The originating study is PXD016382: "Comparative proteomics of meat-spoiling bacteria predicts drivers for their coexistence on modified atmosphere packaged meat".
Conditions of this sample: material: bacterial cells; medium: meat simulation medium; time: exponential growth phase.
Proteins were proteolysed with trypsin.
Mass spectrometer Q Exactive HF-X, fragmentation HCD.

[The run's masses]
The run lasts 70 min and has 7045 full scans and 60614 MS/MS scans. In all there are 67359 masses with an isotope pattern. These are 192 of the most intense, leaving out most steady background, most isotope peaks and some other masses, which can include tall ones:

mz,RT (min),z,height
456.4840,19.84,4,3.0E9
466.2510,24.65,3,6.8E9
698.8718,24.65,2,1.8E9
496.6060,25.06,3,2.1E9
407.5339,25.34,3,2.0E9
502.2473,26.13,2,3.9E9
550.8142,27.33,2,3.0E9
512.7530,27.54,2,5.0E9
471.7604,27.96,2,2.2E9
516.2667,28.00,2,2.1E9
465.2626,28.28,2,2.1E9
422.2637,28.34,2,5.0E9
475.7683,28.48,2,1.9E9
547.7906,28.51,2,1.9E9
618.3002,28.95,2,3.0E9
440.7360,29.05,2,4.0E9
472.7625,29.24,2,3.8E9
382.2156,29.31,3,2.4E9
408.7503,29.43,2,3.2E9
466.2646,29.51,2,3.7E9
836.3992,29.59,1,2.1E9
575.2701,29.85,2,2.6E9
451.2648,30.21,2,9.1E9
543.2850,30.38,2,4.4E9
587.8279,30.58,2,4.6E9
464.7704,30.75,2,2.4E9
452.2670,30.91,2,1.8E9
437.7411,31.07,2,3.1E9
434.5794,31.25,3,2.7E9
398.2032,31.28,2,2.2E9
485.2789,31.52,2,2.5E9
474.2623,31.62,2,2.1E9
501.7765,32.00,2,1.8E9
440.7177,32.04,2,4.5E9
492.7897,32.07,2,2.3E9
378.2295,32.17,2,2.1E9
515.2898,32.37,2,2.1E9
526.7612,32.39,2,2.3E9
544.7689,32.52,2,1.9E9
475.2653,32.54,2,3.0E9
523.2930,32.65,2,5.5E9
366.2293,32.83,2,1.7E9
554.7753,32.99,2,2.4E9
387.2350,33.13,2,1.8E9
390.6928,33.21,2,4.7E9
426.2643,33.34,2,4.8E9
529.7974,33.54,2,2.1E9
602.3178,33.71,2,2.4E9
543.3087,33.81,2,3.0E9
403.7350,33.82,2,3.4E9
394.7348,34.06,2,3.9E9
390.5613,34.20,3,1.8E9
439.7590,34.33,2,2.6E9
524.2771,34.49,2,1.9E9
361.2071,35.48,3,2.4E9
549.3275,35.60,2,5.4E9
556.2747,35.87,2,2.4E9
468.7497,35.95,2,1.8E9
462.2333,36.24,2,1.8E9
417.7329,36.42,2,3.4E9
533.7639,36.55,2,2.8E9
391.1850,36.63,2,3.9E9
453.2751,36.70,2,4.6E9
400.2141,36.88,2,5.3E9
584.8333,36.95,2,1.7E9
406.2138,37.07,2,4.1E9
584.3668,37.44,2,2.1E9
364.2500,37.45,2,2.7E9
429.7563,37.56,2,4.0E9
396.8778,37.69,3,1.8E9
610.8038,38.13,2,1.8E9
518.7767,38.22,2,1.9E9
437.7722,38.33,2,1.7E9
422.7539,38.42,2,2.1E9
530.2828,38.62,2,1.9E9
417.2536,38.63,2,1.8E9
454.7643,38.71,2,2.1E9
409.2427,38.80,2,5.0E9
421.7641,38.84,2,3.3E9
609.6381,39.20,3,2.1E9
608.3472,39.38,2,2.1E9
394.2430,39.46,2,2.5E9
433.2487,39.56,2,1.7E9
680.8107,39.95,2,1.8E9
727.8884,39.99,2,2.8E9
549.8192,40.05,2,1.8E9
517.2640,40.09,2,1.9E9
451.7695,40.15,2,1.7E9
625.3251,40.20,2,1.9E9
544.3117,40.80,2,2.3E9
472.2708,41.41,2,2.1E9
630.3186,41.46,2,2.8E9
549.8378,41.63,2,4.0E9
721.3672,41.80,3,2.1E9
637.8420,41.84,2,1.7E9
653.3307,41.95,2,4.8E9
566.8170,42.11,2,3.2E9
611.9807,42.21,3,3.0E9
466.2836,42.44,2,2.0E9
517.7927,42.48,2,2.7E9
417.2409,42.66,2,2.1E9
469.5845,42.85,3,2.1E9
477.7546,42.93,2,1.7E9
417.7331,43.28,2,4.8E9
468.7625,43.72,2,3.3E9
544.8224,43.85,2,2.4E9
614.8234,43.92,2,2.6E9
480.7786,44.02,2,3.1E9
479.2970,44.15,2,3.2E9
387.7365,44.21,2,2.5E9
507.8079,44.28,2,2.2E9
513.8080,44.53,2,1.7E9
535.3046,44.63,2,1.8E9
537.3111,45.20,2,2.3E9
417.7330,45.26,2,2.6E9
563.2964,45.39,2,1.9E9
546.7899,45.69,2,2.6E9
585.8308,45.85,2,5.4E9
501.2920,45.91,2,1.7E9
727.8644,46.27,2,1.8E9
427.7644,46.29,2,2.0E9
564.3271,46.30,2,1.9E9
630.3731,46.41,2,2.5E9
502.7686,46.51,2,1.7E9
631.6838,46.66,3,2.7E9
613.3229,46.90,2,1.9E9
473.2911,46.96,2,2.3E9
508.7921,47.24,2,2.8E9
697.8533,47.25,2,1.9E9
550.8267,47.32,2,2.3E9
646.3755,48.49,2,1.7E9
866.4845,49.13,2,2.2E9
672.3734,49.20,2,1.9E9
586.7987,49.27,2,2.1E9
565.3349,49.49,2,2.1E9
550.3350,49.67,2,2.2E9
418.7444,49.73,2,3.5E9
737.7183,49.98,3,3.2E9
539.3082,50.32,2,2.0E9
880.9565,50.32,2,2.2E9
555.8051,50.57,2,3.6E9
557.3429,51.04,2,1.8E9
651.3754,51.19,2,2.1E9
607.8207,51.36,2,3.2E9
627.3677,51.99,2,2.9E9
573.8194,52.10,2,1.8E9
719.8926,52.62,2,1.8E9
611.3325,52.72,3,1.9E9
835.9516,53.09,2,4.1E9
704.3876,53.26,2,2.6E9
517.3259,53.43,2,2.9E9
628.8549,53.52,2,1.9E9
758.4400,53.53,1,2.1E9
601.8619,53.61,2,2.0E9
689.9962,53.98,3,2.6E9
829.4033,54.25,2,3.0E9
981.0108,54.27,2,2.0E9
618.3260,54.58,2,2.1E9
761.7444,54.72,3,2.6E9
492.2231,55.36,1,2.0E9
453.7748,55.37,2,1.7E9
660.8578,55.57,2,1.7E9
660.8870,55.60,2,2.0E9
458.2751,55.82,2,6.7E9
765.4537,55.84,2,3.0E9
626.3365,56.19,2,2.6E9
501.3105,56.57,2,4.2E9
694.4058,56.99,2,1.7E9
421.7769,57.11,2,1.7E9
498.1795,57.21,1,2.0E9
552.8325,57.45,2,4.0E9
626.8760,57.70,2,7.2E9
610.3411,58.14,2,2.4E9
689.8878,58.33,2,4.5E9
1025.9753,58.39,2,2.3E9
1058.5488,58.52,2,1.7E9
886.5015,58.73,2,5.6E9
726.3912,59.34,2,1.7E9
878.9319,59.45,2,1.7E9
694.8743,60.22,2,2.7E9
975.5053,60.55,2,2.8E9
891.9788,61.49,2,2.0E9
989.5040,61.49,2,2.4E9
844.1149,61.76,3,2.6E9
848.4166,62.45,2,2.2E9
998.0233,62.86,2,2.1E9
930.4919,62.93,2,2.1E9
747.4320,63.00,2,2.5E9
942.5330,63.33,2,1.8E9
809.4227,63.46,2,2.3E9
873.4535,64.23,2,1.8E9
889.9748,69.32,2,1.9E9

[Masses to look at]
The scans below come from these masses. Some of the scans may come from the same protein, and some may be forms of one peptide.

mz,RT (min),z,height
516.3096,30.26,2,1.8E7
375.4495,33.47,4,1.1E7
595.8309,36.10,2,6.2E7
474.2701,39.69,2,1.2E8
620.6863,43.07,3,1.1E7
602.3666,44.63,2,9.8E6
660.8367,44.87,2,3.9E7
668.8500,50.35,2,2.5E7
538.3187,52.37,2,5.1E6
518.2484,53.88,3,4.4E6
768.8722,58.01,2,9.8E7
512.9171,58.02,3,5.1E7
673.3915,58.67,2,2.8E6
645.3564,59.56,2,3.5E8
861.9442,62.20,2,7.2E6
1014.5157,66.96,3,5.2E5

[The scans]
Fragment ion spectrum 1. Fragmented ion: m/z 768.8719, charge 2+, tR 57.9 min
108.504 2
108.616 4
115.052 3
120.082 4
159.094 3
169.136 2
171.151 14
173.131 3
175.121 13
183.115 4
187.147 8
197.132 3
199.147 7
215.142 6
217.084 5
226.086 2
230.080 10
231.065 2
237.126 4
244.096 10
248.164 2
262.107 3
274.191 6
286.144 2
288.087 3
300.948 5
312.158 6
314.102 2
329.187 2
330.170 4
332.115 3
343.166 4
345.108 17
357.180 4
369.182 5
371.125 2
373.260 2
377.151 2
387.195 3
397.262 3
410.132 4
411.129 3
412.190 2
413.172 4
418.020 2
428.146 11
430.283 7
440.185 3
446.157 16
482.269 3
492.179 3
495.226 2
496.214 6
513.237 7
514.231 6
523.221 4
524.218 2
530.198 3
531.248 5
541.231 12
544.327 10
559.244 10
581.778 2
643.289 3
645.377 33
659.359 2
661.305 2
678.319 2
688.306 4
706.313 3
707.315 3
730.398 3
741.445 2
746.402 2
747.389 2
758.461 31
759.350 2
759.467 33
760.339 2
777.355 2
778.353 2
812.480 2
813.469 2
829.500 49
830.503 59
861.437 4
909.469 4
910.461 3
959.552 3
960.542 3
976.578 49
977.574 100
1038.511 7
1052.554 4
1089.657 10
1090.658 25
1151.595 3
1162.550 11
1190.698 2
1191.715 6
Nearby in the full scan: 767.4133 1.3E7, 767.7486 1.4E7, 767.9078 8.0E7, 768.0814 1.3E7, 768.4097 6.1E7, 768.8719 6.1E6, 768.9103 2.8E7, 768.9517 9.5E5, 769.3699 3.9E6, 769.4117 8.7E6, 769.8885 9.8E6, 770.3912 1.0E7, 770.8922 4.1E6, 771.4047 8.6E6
Explained peaks: 397.26 -> y3; 659.36 -> y5; 730.40 -> y6; 861.44 -> y7; 1162.55 -> y9; 581.78 -> y9^2; 262.11 -> b3; 244.10 -> b3-H2O; 357.18 -> b4-H2O; 120.08 -> immonium F; 159.09 -> immonium W
Best hit: SSSIWDMAFDHLK, probability 0.90
Likely interfering peptide: GGDDTLFALTNGVVR (2+), giving 115.05 -> b2; 175.12 -> y1; 230.08 -> b3; 274.19 -> y2; 345.11 -> b4; 373.26 -> y3; 430.28 -> y4; 446.16 -> b5; 544.33 -> y5; 559.24 -> b6; 645.38 -> y6; 706.31 -> b7; 758.46 -> y7; 777.36 -> b8; 829.50 -> y8; 1089.66 -> y10; 1190.70 -> y11

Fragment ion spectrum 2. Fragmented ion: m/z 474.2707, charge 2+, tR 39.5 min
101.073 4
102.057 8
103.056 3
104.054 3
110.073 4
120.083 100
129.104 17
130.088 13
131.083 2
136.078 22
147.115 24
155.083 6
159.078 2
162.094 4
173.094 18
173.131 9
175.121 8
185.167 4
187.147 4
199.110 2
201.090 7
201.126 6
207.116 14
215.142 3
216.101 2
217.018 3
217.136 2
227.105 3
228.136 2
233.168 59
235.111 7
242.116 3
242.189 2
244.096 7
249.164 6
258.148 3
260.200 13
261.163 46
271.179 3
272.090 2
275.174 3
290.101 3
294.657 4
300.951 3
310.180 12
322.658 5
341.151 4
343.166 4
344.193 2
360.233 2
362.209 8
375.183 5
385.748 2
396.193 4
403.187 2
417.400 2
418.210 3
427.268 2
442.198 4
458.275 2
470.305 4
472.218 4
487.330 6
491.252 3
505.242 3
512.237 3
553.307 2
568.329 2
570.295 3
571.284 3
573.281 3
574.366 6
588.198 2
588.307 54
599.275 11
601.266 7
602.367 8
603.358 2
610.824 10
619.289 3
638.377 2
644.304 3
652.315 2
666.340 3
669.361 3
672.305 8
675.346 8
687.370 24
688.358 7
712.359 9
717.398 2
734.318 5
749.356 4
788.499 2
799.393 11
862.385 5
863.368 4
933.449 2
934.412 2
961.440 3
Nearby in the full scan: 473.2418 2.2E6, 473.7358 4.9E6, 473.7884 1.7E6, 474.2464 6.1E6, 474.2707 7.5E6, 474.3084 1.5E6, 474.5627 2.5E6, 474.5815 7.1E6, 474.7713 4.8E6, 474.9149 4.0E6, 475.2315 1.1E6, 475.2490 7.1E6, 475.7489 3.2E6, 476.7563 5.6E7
Explained peaks: 147.12 -> y1; 362.21 -> y3; 491.25 -> y4; 588.31 -> y5; 294.66 -> y5^2; 687.37 -> y6; 344.19 -> y6^2; 261.16 -> b2; 360.23 -> b3; 129.10 -> y1-H2O; 130.09 -> y1-NH3; 570.30 -> y5-H2O; 571.28 -> y5-NH3; 669.36 -> y6-H2O; 233.17 -> a2; 199.11 -> internal PE-CO; 216.10 -> internal NT; 227.11 -> internal PE; 244.10 -> internal EN; 341.15 -> internal PEN; 442.20 -> internal PENT; 102.06 -> immonium E; 120.08 -> immonium F
Best hit: FLVPENTK, probability 0.95

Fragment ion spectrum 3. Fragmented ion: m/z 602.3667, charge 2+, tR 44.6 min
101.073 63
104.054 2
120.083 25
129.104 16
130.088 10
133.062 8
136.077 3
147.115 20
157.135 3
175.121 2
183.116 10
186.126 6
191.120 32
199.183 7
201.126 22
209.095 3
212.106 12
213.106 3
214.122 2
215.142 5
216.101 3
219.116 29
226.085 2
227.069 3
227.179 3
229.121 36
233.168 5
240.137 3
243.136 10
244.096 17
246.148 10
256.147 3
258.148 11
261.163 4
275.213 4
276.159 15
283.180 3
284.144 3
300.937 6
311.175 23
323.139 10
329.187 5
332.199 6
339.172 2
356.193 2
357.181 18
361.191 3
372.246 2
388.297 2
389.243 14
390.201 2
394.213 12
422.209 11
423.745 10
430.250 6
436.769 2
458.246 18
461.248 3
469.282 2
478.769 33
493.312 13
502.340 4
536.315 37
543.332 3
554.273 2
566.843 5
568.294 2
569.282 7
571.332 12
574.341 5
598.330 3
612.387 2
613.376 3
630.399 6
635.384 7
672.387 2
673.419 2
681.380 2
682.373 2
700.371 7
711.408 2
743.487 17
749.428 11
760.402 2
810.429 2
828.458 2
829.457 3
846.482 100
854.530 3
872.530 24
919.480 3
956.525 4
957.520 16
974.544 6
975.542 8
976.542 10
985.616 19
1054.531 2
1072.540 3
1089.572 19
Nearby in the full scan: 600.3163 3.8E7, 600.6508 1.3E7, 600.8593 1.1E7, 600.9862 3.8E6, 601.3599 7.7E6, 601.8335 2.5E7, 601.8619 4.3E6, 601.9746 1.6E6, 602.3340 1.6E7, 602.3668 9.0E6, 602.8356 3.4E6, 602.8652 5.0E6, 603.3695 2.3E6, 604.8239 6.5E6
Explained peaks: 147.12 -> y1; 275.21 -> y2; 388.30 -> y3; 502.34 -> y4; 630.40 -> y5; 743.49 -> y6; 372.25 -> y6^2; 872.53 -> y7; 436.77 -> y7^2; 985.62 -> y8; 493.31 -> y8^2; 566.84 -> y9^2; 219.12 -> b2; 332.20 -> b3; 461.25 -> b4; 129.10 -> y1-H2O; 130.09 -> y1-NH3; 613.38 -> y5-NH3; 191.12 -> a2; 469.28 -> internal LQNI; 101.07 -> immonium Q; 120.08 -> immonium F
Best hit: AFLELQNIKK, probability 0.99
Likely interfering peptide: IDQPNVFIEK (2+), giving 229.12 -> b2; 276.16 -> y2; 357.18 -> b3; 389.24 -> y3; 536.32 -> y4; 635.38 -> y5; 749.43 -> y6; 846.48 -> y7; 974.54 -> y8; 1089.57 -> y9

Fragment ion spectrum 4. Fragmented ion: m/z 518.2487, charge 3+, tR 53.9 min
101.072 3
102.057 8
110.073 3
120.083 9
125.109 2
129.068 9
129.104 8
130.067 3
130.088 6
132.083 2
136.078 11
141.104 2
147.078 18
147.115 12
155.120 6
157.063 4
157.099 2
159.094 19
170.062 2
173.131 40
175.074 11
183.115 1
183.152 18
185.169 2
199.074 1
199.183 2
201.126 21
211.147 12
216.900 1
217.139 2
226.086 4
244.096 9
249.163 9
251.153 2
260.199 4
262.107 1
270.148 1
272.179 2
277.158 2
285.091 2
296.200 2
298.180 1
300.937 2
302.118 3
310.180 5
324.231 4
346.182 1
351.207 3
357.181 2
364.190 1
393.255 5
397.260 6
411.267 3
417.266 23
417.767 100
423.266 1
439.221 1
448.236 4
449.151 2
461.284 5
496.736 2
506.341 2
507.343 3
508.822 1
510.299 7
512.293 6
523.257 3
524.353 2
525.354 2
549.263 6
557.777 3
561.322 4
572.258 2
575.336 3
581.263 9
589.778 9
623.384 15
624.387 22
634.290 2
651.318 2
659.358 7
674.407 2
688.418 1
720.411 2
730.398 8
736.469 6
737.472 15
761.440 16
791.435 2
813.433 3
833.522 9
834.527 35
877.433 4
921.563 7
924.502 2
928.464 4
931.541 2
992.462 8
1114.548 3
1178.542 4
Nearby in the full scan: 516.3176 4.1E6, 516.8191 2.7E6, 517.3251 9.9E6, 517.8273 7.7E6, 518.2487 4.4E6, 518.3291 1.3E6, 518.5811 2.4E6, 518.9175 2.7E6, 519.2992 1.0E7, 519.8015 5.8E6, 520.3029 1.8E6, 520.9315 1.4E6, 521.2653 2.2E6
Compared with scan 1, this peptide measures about 16.00 Da heavier. The peaks in common include that scan's b3, y3, y5 and y6. Moved by the same mass, divided by the ion's charge: scan 1's y7 to 877.43, y9 to 1178.54, y9^2 to 589.78.
Explained peaks: 147.12 -> y1; 260.20 -> y2; 397.26 -> y3; 512.29 -> y4; 659.36 -> y5; 730.40 -> y6; 877.43 -> y7; 439.22 -> y7^2; 992.46 -> y8; 496.74 -> y8^2; 1178.54 -> y9; 589.78 -> y9^2; 175.07 -> b2; 262.11 -> b3; 129.10 -> y1-H2O; 130.09 -> y1-NH3; 813.43 -> y7-CH4SO; 928.46 -> y8-CH4SO; 1114.55 -> y9-CH4SO; 557.78 -> y9-CH4SO^2; 581.26 -> y9-NH3^2; 157.06 -> b2-H2O; 244.10 -> b3-H2O; 357.18 -> b4-H2O; 147.08 -> a2; 449.15 -> internal WDM[+15.9949]; 110.07 -> immonium H; 120.08 -> immonium F; 159.09 -> immonium W
Best hit: SSSIWDM[+15.9949]AFDHLK, probability 0.99
Likely interfering peptide: LSPLLSIYK (2+), giving 201.13 -> b2; 298.18 -> b3; 310.18 -> y2; 411.27 -> b4; 423.27 -> y3; 510.30 -> y4; 524.35 -> b5; 623.38 -> y5; 736.47 -> y6; 833.52 -> y7

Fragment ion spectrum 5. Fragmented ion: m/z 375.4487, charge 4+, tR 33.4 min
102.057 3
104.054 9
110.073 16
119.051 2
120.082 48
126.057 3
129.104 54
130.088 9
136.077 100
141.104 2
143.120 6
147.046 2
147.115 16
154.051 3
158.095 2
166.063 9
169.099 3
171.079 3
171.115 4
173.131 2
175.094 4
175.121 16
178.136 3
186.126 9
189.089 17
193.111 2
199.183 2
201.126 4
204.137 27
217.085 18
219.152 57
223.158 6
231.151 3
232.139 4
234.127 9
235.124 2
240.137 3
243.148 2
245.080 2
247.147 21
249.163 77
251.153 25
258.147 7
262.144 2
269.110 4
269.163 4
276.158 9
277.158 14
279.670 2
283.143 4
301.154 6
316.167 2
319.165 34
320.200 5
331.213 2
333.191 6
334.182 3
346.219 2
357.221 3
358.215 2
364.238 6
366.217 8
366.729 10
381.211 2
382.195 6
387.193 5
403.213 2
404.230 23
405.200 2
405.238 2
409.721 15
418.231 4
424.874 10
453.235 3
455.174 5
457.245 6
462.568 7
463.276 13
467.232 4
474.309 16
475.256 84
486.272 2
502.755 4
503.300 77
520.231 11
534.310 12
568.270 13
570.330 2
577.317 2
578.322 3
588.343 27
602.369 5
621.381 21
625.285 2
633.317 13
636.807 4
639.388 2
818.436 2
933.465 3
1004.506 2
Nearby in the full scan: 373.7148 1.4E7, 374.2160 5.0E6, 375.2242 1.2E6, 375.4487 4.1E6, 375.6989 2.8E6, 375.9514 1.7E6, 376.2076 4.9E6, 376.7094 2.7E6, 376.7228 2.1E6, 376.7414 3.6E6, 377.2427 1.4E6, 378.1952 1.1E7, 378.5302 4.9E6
Explained peaks: 147.12 -> y1; 276.16 -> y2; 405.20 -> y3; 520.23 -> y4; 633.32 -> y5; 381.21 -> y6^2; 818.44 -> y7; 409.72 -> y7^2; 933.47 -> y8; 467.23 -> y8^2; 1004.51 -> y9; 502.76 -> y9^2; 568.27 -> y10^2; 636.81 -> y11^2; 424.87 -> y11^3; 462.57 -> y12^3; 364.24 -> b3; 129.10 -> y1-H2O; 130.09 -> y1-NH3; 258.15 -> y2-H2O; 387.19 -> y3-H2O; 199.18 -> a2; 102.06 -> immonium E; 104.05 -> immonium M; 110.07 -> immonium H
Best hit: ILHMADGKIDEEK, probability 0.99

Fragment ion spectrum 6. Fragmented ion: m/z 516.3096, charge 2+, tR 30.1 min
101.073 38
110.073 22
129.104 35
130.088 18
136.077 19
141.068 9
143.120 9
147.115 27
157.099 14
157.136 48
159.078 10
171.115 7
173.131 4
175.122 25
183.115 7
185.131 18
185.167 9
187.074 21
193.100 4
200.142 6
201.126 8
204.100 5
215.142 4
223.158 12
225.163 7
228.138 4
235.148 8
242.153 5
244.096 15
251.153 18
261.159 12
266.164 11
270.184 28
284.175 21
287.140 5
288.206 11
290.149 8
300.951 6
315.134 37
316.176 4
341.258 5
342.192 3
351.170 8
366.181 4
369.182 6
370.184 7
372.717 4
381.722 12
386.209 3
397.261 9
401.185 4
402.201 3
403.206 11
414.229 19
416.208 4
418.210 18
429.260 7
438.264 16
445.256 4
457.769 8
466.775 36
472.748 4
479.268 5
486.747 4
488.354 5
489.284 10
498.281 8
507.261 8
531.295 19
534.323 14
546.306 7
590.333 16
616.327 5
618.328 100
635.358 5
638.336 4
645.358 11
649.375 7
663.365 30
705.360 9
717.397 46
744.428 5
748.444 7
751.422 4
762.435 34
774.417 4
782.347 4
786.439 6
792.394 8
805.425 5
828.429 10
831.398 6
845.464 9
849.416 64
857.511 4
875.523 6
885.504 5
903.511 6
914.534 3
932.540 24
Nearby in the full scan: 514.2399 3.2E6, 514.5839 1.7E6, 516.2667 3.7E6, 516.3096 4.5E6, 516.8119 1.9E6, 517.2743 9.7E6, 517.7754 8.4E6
Explained peaks: 147.12 -> y1; 284.18 -> y2; 397.26 -> y3; 534.32 -> y4; 663.37 -> y5; 762.44 -> y6; 381.72 -> y6^2; 875.52 -> y7; 438.26 -> y7^2; 932.54 -> y8; 466.78 -> y8^2; 157.10 -> b2; 270.18 -> b3; 635.36 -> b6; 748.44 -> b7; 885.50 -> b8; 130.09 -> y1-NH3; 266.16 -> y2-H2O; 645.36 -> y5-H2O; 744.43 -> y6-H2O; 372.72 -> y6-H2O^2; 857.51 -> y7-H2O; 429.26 -> y7-H2O^2; 914.53 -> y8-H2O; 457.77 -> y8-H2O^2; 129.10 -> a2; 366.18 -> internal VEH; 479.27 -> internal LVEH; 110.07 -> immonium H
Best hit: VGLVEHLHK, probability 0.99

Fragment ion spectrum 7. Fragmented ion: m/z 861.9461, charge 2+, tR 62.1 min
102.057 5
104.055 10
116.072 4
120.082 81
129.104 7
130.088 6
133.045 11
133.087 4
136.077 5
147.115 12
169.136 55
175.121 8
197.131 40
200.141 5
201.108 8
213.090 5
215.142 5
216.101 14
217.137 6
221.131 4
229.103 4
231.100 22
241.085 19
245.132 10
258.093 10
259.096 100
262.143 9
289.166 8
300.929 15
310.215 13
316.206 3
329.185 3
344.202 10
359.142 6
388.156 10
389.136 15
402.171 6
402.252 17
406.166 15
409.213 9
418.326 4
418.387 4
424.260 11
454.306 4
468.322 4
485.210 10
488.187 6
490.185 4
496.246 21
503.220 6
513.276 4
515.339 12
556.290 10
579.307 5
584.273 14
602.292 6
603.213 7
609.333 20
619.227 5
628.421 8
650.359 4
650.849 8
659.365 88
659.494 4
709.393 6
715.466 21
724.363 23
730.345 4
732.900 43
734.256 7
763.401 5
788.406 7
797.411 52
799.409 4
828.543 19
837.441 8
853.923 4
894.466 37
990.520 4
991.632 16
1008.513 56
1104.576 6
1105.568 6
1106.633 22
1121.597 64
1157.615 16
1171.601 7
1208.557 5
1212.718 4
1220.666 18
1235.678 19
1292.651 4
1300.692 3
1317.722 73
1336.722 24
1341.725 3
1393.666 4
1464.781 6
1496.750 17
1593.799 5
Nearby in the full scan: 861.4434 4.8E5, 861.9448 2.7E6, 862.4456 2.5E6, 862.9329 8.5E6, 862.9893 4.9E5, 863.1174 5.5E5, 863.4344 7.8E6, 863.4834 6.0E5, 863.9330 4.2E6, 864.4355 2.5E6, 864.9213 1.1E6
Explained peaks: 147.12 -> y1; 262.14 -> y2; 409.21 -> y3; 496.25 -> y4; 609.33 -> y5; 724.36 -> y6; 837.44 -> y7; 894.47 -> y8; 1008.51 -> y9; 1121.60 -> y10; 1220.67 -> y11; 1317.72 -> y12; 659.37 -> y12^2; 1464.78 -> y13; 732.90 -> y13^2; 259.10 -> b2; 406.17 -> b3; 503.22 -> b4; 602.29 -> b5; 129.10 -> y1-H2O; 130.09 -> y1-NH3; 1104.58 -> y10-NH3; 1300.69 -> y12-NH3; 650.36 -> y12-H2O^2; 650.85 -> y12-NH3^2; 241.09 -> b2-H2O; 388.16 -> b3-H2O; 485.21 -> b4-H2O; 584.27 -> b5-H2O; 102.06 -> a1; 231.10 -> a2; 169.14 -> internal PV-CO; 197.13 -> internal PV; 217.14 -> internal FP-CO; 245.13 -> internal FP; 310.22 -> internal PVL; 344.20 -> internal FPV; 424.26 -> internal PVLN; 120.08 -> immonium F
Best hit: EEFPVLNGIDLSFDK, probability 0.99

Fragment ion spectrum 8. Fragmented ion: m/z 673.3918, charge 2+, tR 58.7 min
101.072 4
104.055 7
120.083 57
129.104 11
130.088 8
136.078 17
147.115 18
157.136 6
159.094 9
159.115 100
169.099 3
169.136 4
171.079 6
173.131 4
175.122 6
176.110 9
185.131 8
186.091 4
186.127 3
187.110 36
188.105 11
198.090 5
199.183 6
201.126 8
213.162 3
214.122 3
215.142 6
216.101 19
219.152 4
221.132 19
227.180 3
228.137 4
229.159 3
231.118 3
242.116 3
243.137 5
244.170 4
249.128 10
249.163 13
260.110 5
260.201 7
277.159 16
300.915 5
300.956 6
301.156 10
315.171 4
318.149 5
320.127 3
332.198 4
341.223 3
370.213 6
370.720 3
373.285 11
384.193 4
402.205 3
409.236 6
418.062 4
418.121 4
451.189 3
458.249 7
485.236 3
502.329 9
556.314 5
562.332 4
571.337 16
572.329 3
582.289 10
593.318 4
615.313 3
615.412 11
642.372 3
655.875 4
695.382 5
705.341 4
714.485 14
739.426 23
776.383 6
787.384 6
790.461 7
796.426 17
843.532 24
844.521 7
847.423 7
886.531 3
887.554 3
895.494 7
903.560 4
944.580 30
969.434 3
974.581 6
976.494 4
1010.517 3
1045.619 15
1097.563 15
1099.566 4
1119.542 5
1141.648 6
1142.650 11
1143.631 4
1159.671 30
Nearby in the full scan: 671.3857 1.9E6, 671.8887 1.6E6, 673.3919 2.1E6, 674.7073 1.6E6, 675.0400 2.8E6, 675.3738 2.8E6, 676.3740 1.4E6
Explained peaks: 147.12 -> y1; 260.20 -> y2; 373.29 -> y3; 502.33 -> y4; 615.41 -> y5; 714.49 -> y6; 843.53 -> y7; 944.58 -> y8; 1045.62 -> y9; 1159.67 -> y10; 187.11 -> b2; 301.16 -> b3; 402.21 -> b4; 129.10 -> y1-H2O; 130.09 -> y1-NH3; 1141.65 -> y10-H2O; 1142.65 -> y10-NH3; 571.34 -> y10-H2O^2; 169.10 -> b2-H2O; 384.19 -> b4-H2O; 485.24 -> b5-H2O; 159.12 -> a2; 186.13 -> internal VN-CO; 188.11 -> internal NT-CO; 198.09 -> internal NT-H2O; 199.18 -> internal LL-CO; 213.16 -> internal VL; 214.12 -> internal VN; 215.14 -> internal LE-CO; 216.10 -> internal NT; 227.18 -> internal LL; 243.14 -> internal LE; 315.17 -> internal VNT
Best hit: SVNTTEVLELLK, probability 0.99

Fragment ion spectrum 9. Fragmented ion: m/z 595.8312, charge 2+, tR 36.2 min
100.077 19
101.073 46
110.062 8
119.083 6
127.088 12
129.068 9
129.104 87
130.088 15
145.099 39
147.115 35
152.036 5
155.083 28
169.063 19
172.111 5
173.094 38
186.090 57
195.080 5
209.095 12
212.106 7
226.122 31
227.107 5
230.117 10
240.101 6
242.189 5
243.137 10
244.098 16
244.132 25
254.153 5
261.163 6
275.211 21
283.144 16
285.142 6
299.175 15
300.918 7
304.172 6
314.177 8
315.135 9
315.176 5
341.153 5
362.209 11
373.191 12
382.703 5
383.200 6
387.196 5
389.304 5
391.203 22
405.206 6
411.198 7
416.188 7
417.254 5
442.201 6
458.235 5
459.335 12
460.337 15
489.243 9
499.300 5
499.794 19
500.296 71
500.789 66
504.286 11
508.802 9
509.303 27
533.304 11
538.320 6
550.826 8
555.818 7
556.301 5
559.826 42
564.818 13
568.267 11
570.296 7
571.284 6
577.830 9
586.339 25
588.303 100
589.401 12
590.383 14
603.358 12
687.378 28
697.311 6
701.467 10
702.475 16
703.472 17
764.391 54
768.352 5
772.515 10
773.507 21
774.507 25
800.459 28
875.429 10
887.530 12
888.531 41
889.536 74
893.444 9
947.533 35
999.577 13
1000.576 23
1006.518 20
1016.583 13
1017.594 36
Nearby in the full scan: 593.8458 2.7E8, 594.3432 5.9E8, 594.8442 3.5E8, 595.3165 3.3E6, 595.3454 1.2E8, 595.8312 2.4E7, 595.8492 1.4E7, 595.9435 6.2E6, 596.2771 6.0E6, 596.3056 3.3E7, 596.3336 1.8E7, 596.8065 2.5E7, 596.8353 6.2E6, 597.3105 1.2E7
Relative to scan 2, the neutral mass is about 243.12 Da heavier. Recurring here: scan 2's y1, y3, y5 and y6. Shifted by that mass: scan 2's b2 to 504.29 (b4 here), b3 to 603.36 (b5 here).
Explained peaks: 147.12 -> y1; 362.21 -> y3; 588.30 -> y5; 687.38 -> y6; 800.46 -> y7; 947.53 -> y8; 538.32 -> y9^2; 244.13 -> b2; 391.20 -> b3; 504.29 -> b4; 603.36 -> b5; 129.10 -> y1-H2O; 130.09 -> y1-NH3; 570.30 -> y5-H2O; 571.28 -> y5-NH3; 226.12 -> b2-H2O; 227.11 -> b2-NH3; 373.19 -> b3-H2O; 586.34 -> b5-NH3; 341.15 -> internal PEN; 442.20 -> internal PENT
Best hit: DKFLVPENTK, probability 0.99
Likely interfering peptide: GQLEPVYEEK (2+), giving 186.09 -> b2; 299.18 -> b3; 405.21 -> y3; 568.27 -> y4; 764.39 -> y6; 1006.52 -> y8

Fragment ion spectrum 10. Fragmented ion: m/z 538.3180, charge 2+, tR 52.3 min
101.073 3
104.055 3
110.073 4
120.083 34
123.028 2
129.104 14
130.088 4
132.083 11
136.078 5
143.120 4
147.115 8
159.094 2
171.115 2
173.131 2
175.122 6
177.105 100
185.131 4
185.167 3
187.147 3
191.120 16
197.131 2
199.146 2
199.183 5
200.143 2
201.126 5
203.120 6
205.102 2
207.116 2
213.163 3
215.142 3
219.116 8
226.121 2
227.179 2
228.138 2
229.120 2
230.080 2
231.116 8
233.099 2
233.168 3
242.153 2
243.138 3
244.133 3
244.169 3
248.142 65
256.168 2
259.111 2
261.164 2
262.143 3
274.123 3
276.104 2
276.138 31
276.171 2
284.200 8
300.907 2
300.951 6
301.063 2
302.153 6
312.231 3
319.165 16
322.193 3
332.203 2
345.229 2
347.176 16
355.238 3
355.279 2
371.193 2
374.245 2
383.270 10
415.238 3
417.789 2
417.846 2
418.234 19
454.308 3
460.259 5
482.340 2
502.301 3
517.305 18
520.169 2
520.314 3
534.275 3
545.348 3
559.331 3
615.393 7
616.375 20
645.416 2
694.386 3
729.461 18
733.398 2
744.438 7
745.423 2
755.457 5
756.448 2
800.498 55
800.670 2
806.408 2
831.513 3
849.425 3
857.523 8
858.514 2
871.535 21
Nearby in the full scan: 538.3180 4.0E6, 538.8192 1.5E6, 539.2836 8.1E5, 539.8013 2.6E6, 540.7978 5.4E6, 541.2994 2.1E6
Against scan 3, the neutral mass is about 128.10 Da lighter. Recurring here: that scan's b2, b3 and y1. Moved by the same mass: that scan's y4 to 374.25 (y3 here), y5 to 502.30 (y4 here), y6 to 615.39 (y5 here), y7 to 744.44 (y6 here), y8 to 857.52 (y7 here).
Explained peaks: 147.12 -> y1; 374.25 -> y3; 502.30 -> y4; 615.39 -> y5; 744.44 -> y6; 857.52 -> y7; 219.12 -> b2; 332.20 -> b3; 129.10 -> y1-H2O; 130.09 -> y1-NH3; 191.12 -> a2; 101.07 -> immonium Q; 120.08 -> immonium F
Best hit: AFLELQNIK, probability 0.90

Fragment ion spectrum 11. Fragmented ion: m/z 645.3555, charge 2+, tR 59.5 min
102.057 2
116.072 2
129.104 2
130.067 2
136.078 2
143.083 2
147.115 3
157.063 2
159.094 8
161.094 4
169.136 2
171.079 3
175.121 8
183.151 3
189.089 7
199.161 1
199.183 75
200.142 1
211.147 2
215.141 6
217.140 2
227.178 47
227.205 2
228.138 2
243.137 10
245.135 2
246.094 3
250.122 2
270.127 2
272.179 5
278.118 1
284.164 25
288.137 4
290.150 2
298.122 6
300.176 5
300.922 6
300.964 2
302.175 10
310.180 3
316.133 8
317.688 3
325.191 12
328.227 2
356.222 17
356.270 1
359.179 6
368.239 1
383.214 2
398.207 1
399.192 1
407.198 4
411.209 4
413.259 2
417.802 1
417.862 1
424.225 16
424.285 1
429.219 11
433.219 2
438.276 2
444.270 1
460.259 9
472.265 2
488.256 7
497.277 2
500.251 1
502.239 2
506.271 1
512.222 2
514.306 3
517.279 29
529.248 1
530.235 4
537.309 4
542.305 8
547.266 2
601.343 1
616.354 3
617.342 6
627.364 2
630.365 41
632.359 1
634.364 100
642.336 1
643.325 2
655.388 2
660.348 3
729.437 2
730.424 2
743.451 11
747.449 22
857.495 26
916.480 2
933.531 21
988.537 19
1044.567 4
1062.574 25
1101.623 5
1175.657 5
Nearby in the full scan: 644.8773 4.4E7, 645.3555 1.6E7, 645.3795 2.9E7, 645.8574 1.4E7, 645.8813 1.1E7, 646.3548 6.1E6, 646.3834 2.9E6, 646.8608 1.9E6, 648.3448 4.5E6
Explained peaks: 175.12 -> y1; 290.15 -> y2; 460.26 -> y4; 517.28 -> y5; 630.37 -> y6; 743.45 -> y7; 857.50 -> y8; 988.54 -> y9; 1101.62 -> y10; 189.09 -> b2; 302.18 -> b3; 433.22 -> b4; 547.27 -> b5; 660.35 -> b6; 500.25 -> y5-NH3; 542.31 -> y10-H2O^2; 171.08 -> b2-H2O; 284.16 -> b3-H2O; 529.25 -> b5-H2O; 530.24 -> b5-NH3; 642.34 -> b6-H2O; 643.33 -> b6-NH3; 161.09 -> a2; 228.14 -> internal IGG; 359.18 -> internal LMN; 472.27 -> internal LMNI
Best hit: STLMNIIGGLDR, probability 0.99
Likely interfering peptide: ILEWLPINYK (2+), giving 147.12 -> y1; 227.18 -> b2; 310.18 -> y2; 356.22 -> b3; 424.23 -> y3; 537.31 -> y4; 634.36 -> y5; 655.39 -> b5; 747.45 -> y6; 933.53 -> y7; 1062.57 -> y8; 1175.66 -> y9

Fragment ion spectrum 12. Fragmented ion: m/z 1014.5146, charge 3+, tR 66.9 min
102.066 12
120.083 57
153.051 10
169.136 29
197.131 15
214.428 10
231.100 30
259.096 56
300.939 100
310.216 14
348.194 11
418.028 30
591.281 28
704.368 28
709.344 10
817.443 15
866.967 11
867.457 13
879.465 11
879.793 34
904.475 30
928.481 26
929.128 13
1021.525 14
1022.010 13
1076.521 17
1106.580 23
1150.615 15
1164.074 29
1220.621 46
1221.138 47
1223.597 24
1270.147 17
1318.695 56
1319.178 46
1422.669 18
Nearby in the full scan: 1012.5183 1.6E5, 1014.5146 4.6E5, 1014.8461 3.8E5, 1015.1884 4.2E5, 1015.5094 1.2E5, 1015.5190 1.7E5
Explained peaks: 591.28 -> y7; 704.37 -> y8; 817.44 -> y9; 904.48 -> y10; 1150.62 -> y12; 1021.53 -> y20^2; 1106.58 -> y22^2; 1164.07 -> y23^2; 1220.62 -> y24^2; 1270.15 -> y25^2; 1318.70 -> y26^2; 879.47 -> y26^3; 928.48 -> y27^3; 259.10 -> b2; 1319.18 -> b24^2; 231.10 -> a2; 169.14 -> internal PV-CO; 197.13 -> internal PV; 310.22 -> internal PVL; 348.19 -> internal LSF; 120.08 -> immonium F
Best hit: EEFPVLN[+0.9840]GIDLSFDKGEFVSILGESGGGK, probability 0.85

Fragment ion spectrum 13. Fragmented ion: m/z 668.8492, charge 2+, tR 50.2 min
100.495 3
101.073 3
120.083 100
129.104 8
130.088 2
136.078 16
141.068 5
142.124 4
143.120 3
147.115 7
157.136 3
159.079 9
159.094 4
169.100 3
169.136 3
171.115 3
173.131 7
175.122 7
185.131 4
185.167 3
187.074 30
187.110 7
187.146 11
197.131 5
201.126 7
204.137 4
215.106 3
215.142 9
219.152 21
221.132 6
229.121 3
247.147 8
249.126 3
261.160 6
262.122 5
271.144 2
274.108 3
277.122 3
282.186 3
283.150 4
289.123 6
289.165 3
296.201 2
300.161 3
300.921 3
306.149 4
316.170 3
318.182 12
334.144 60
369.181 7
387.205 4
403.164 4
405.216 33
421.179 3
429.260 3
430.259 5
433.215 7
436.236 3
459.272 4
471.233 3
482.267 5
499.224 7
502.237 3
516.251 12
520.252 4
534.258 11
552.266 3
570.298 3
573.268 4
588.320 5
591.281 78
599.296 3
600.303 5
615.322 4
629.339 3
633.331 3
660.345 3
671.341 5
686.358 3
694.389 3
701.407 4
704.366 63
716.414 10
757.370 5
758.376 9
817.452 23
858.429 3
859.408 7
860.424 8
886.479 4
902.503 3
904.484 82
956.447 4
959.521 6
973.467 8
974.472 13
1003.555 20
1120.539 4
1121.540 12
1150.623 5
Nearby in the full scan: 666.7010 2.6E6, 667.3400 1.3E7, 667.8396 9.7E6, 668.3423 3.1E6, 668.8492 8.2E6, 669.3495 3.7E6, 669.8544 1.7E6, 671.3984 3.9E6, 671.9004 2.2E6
Against scan 12, this peptide measures about 1704.84 Da lighter. The peaks in common include scan 12's y7, y8, y9, y10 and y12.
Explained peaks: 147.12 -> y1; 204.14 -> y2; 261.16 -> y3; 318.18 -> y4; 405.22 -> y5; 534.26 -> y6; 591.28 -> y7; 704.37 -> y8; 817.45 -> y9; 904.48 -> y10; 1003.56 -> y11; 1150.62 -> y12; 187.07 -> b2; 334.14 -> b3; 433.22 -> b4; 520.25 -> b5; 633.33 -> b6; 129.10 -> y1-H2O; 130.09 -> y1-NH3; 187.11 -> y2-NH3; 387.21 -> y5-H2O; 516.25 -> y6-H2O; 573.27 -> y7-H2O; 686.36 -> y8-H2O; 886.48 -> y10-H2O; 502.24 -> b5-H2O; 615.32 -> b6-H2O; 159.08 -> a2; 306.15 -> a3; 143.12 -> internal LG-CO; 171.12 -> internal LG; 173.13 -> internal SI-CO; 201.13 -> internal SI; 219.15 -> internal FV-CO; 247.15 -> internal FV; 249.13 -> internal EF-CO; 274.11 -> internal GES; 277.12 -> internal EF; 300.16 -> internal LGE; 120.08 -> immonium F
Best hit: GEFVSILGESGGGK, probability 0.99

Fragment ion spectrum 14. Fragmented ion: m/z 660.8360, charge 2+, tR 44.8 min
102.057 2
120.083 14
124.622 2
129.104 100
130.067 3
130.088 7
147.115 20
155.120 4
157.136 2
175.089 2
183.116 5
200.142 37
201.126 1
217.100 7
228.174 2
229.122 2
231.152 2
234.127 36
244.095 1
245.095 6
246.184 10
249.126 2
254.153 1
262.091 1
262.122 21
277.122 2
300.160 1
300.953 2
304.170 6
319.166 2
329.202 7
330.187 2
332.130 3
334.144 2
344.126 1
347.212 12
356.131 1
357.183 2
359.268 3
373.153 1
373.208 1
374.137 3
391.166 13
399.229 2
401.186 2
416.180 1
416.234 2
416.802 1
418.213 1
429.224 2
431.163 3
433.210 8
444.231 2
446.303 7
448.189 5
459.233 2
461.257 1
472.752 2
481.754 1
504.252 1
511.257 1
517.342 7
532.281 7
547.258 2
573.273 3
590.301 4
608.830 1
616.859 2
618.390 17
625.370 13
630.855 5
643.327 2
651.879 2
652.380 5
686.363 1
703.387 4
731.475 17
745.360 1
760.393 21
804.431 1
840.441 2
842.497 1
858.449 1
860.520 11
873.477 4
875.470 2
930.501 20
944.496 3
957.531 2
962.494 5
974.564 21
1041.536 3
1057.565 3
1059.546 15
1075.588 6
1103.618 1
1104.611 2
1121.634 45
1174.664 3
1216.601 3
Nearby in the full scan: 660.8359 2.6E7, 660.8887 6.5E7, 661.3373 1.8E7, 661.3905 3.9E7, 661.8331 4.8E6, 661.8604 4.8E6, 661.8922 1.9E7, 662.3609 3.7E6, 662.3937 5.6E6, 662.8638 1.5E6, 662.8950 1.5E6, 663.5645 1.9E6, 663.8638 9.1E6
Explained peaks: 147.12 -> y1; 319.17 -> y3; 433.21 -> y4; 532.28 -> y5; 760.39 -> y7; 873.48 -> y8; 930.50 -> y9; 1059.55 -> y10; 262.12 -> b2; 391.17 -> b3; 448.19 -> b4; 129.10 -> y1-H2O; 130.09 -> y1-NH3; 416.18 -> y4-NH3; 1041.54 -> y10-H2O; 245.10 -> b2-NH3; 373.15 -> b3-H2O; 374.14 -> b3-NH3; 431.16 -> b4-NH3; 234.13 -> a2; 300.16 -> internal EGI; 334.14 -> internal FEG; 399.23 -> internal EGIV; 102.06 -> immonium E; 120.08 -> immonium F
Best hit: NFEGIVEVNGDK, probability 0.99
Likely interfering peptide: AKFNEITASLVK (2+), giving 200.14 -> b2; 246.18 -> y2; 347.21 -> b3; 359.27 -> y3; 446.30 -> y4; 461.26 -> b4; 517.34 -> y5; 590.30 -> b5; 618.39 -> y6; 703.39 -> b6; 731.48 -> y7; 804.43 -> b7; 860.52 -> y8; 875.47 -> b8; 974.56 -> y9; 1075.59 -> b10; 1121.63 -> y10; 1174.66 -> b11

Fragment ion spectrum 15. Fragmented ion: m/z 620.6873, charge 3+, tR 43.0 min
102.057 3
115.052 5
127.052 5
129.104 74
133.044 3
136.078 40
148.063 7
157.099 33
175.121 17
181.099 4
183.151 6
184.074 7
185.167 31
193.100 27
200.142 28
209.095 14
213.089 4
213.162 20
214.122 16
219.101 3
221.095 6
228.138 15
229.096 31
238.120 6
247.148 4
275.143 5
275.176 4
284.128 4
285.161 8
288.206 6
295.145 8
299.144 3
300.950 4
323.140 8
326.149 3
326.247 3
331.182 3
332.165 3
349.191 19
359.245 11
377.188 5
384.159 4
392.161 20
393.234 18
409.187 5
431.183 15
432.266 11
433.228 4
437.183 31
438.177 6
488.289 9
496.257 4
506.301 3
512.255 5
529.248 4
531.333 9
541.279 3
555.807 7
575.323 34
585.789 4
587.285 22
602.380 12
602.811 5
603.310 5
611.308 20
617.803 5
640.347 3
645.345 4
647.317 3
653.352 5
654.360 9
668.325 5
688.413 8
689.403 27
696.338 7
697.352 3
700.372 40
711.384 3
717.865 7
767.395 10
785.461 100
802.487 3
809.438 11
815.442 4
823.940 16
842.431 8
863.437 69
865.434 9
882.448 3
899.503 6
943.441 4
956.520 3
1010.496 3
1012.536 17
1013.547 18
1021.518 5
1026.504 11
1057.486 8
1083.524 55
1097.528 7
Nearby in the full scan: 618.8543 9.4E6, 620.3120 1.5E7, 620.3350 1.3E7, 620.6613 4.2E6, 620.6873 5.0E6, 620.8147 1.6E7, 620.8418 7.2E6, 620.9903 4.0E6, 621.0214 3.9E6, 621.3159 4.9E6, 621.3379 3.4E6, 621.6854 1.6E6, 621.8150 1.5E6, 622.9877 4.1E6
Explained peaks: 175.12 -> y1; 496.26 -> y4; 696.34 -> y6; 882.45 -> y8; 1010.50 -> y9; 1097.53 -> y10; 617.80 -> y11^2; 668.33 -> y12^2; 717.87 -> y13^2; 767.40 -> y14^2; 823.94 -> y15^2; 213.16 -> b2; 326.25 -> b3; 185.17 -> a2; 102.06 -> immonium E; 136.08 -> immonium Y
Best hit: LVIVVTHSQSVAEYGTR isolated at M+1, probability 0.90

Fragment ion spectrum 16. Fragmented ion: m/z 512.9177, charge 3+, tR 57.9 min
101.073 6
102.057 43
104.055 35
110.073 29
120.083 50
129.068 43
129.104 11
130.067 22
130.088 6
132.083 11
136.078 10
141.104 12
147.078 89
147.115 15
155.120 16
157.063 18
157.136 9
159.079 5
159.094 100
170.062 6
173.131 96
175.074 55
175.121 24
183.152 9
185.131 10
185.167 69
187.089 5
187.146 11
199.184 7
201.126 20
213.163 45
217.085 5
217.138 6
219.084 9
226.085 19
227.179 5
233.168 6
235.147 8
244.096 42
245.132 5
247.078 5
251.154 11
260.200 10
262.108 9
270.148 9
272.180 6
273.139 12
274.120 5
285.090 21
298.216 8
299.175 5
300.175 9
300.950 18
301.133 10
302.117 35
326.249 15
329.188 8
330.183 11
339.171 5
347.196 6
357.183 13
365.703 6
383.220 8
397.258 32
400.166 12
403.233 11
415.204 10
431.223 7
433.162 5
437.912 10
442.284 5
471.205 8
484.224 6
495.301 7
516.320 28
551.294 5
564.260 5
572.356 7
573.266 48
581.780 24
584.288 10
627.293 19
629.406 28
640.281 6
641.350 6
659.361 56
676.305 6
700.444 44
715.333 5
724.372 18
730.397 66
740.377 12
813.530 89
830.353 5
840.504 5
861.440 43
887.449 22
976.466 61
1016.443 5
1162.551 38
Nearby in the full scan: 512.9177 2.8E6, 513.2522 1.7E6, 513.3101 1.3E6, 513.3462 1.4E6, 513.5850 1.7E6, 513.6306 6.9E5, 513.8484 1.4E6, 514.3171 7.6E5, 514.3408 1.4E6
Same neutral mass as scan 1, at another charge and at about the same time. Recurring here: scan 1's b3, y3, y5, y6, y7, y9 and y9^2.
Explained peaks: 147.12 -> y1; 260.20 -> y2; 397.26 -> y3; 659.36 -> y5; 330.18 -> y5^2; 730.40 -> y6; 365.70 -> y6^2; 861.44 -> y7; 431.22 -> y7^2; 976.47 -> y8; 1162.55 -> y9; 581.78 -> y9^2; 175.07 -> b2; 262.11 -> b3; 676.31 -> b6; 129.10 -> y1-H2O; 130.09 -> y1-NH3; 641.35 -> y5-H2O; 573.27 -> y9-NH3^2; 157.06 -> b2-H2O; 244.10 -> b3-H2O; 357.18 -> b4-H2O; 147.08 -> a2; 173.13 -> internal SI-CO; 201.13 -> internal SI; 219.08 -> internal DM-CO; 247.08 -> internal DM; 251.15 -> internal HL; 272.18 -> internal IW-CO; 274.12 -> internal WD-CO; 300.18 -> internal IW; 302.12 -> internal WD; 400.17 -> internal FDH; 415.20 -> internal IWD; 433.16 -> internal WDM; 471.21 -> internal AFDH; 104.06 -> immonium M; 110.07 -> immonium H; 120.08 -> immonium F; 159.09 -> immonium W
Best hit: SSSIWDMAFDHLK, probability 0.99

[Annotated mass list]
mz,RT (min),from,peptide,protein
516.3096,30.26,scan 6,VGLVEHLHK,ATP-binding cassette domain-containing protein (A0A9Q3SYP0)
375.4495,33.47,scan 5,ILHMADGKIDEEK,ATP-binding cassette domain-containing protein (A0A9Q3SYP0)
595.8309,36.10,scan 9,DKFLVPENTK,ATP-binding cassette domain-containing protein (A0A9Q3SYP0)
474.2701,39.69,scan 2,FLVPENTK,ATP-binding cassette domain-containing protein (A0A9Q3SYP0)
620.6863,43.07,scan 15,LVIVVTHSQSVAEYGTR isolated at M+1,ATP-binding cassette domain-containing protein (A0A9Q3SYP0)
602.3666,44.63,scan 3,AFLELQNIKK,ATP-binding cassette domain-containing protein (A0A9Q3SYP0)
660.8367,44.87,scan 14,NFEGIVEVNGDK,ATP-binding cassette domain-containing protein (A0A9Q3SYP0)
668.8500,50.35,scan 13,GEFVSILGESGGGK,ATP-binding cassette domain-containing protein (A0A9Q3SYP0)
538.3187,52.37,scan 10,AFLELQNIK,ATP-binding cassette domain-containing protein (A0A9Q3SYP0)
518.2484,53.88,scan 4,SSSIWDM[+15.9949]AFDHLK,ATP-binding cassette domain-containing protein (A0A9Q3SYP0)
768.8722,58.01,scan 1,SSSIWDMAFDHLK,ATP-binding cassette domain-containing protein (A0A9Q3SYP0)
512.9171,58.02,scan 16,SSSIWDMAFDHLK,ATP-binding cassette domain-containing protein (A0A9Q3SYP0)
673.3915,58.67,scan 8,SVNTTEVLELLK,ATP-binding cassette domain-containing protein (A0A9Q3SYP0)
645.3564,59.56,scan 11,STLMNIIGGLDR,ATP-binding cassette domain-containing protein (A0A9Q3SYP0)
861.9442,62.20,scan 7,EEFPVLNGIDLSFDK,ATP-binding cassette domain-containing protein (A0A9Q3SYP0)
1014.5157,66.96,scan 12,EEFPVLN[+0.9840]GIDLSFDKGEFVSILGESGGGK,ATP-binding cassette domain-containing protein (A0A9Q3SYP0)

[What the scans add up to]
- Scans 1, 2, 3, 4, 5, 6, 7, 8, 9, 10, 11, 12, 13, 14, 15 and 16: 14 peptides of ATP-binding cassette domain-containing protein (C122C_0971, A0A9Q3SYP0). These scans cover residues 2-11, 18-70, 131-139, 176-187, 195-224, 228-237 and 246-258 of its 660 residues.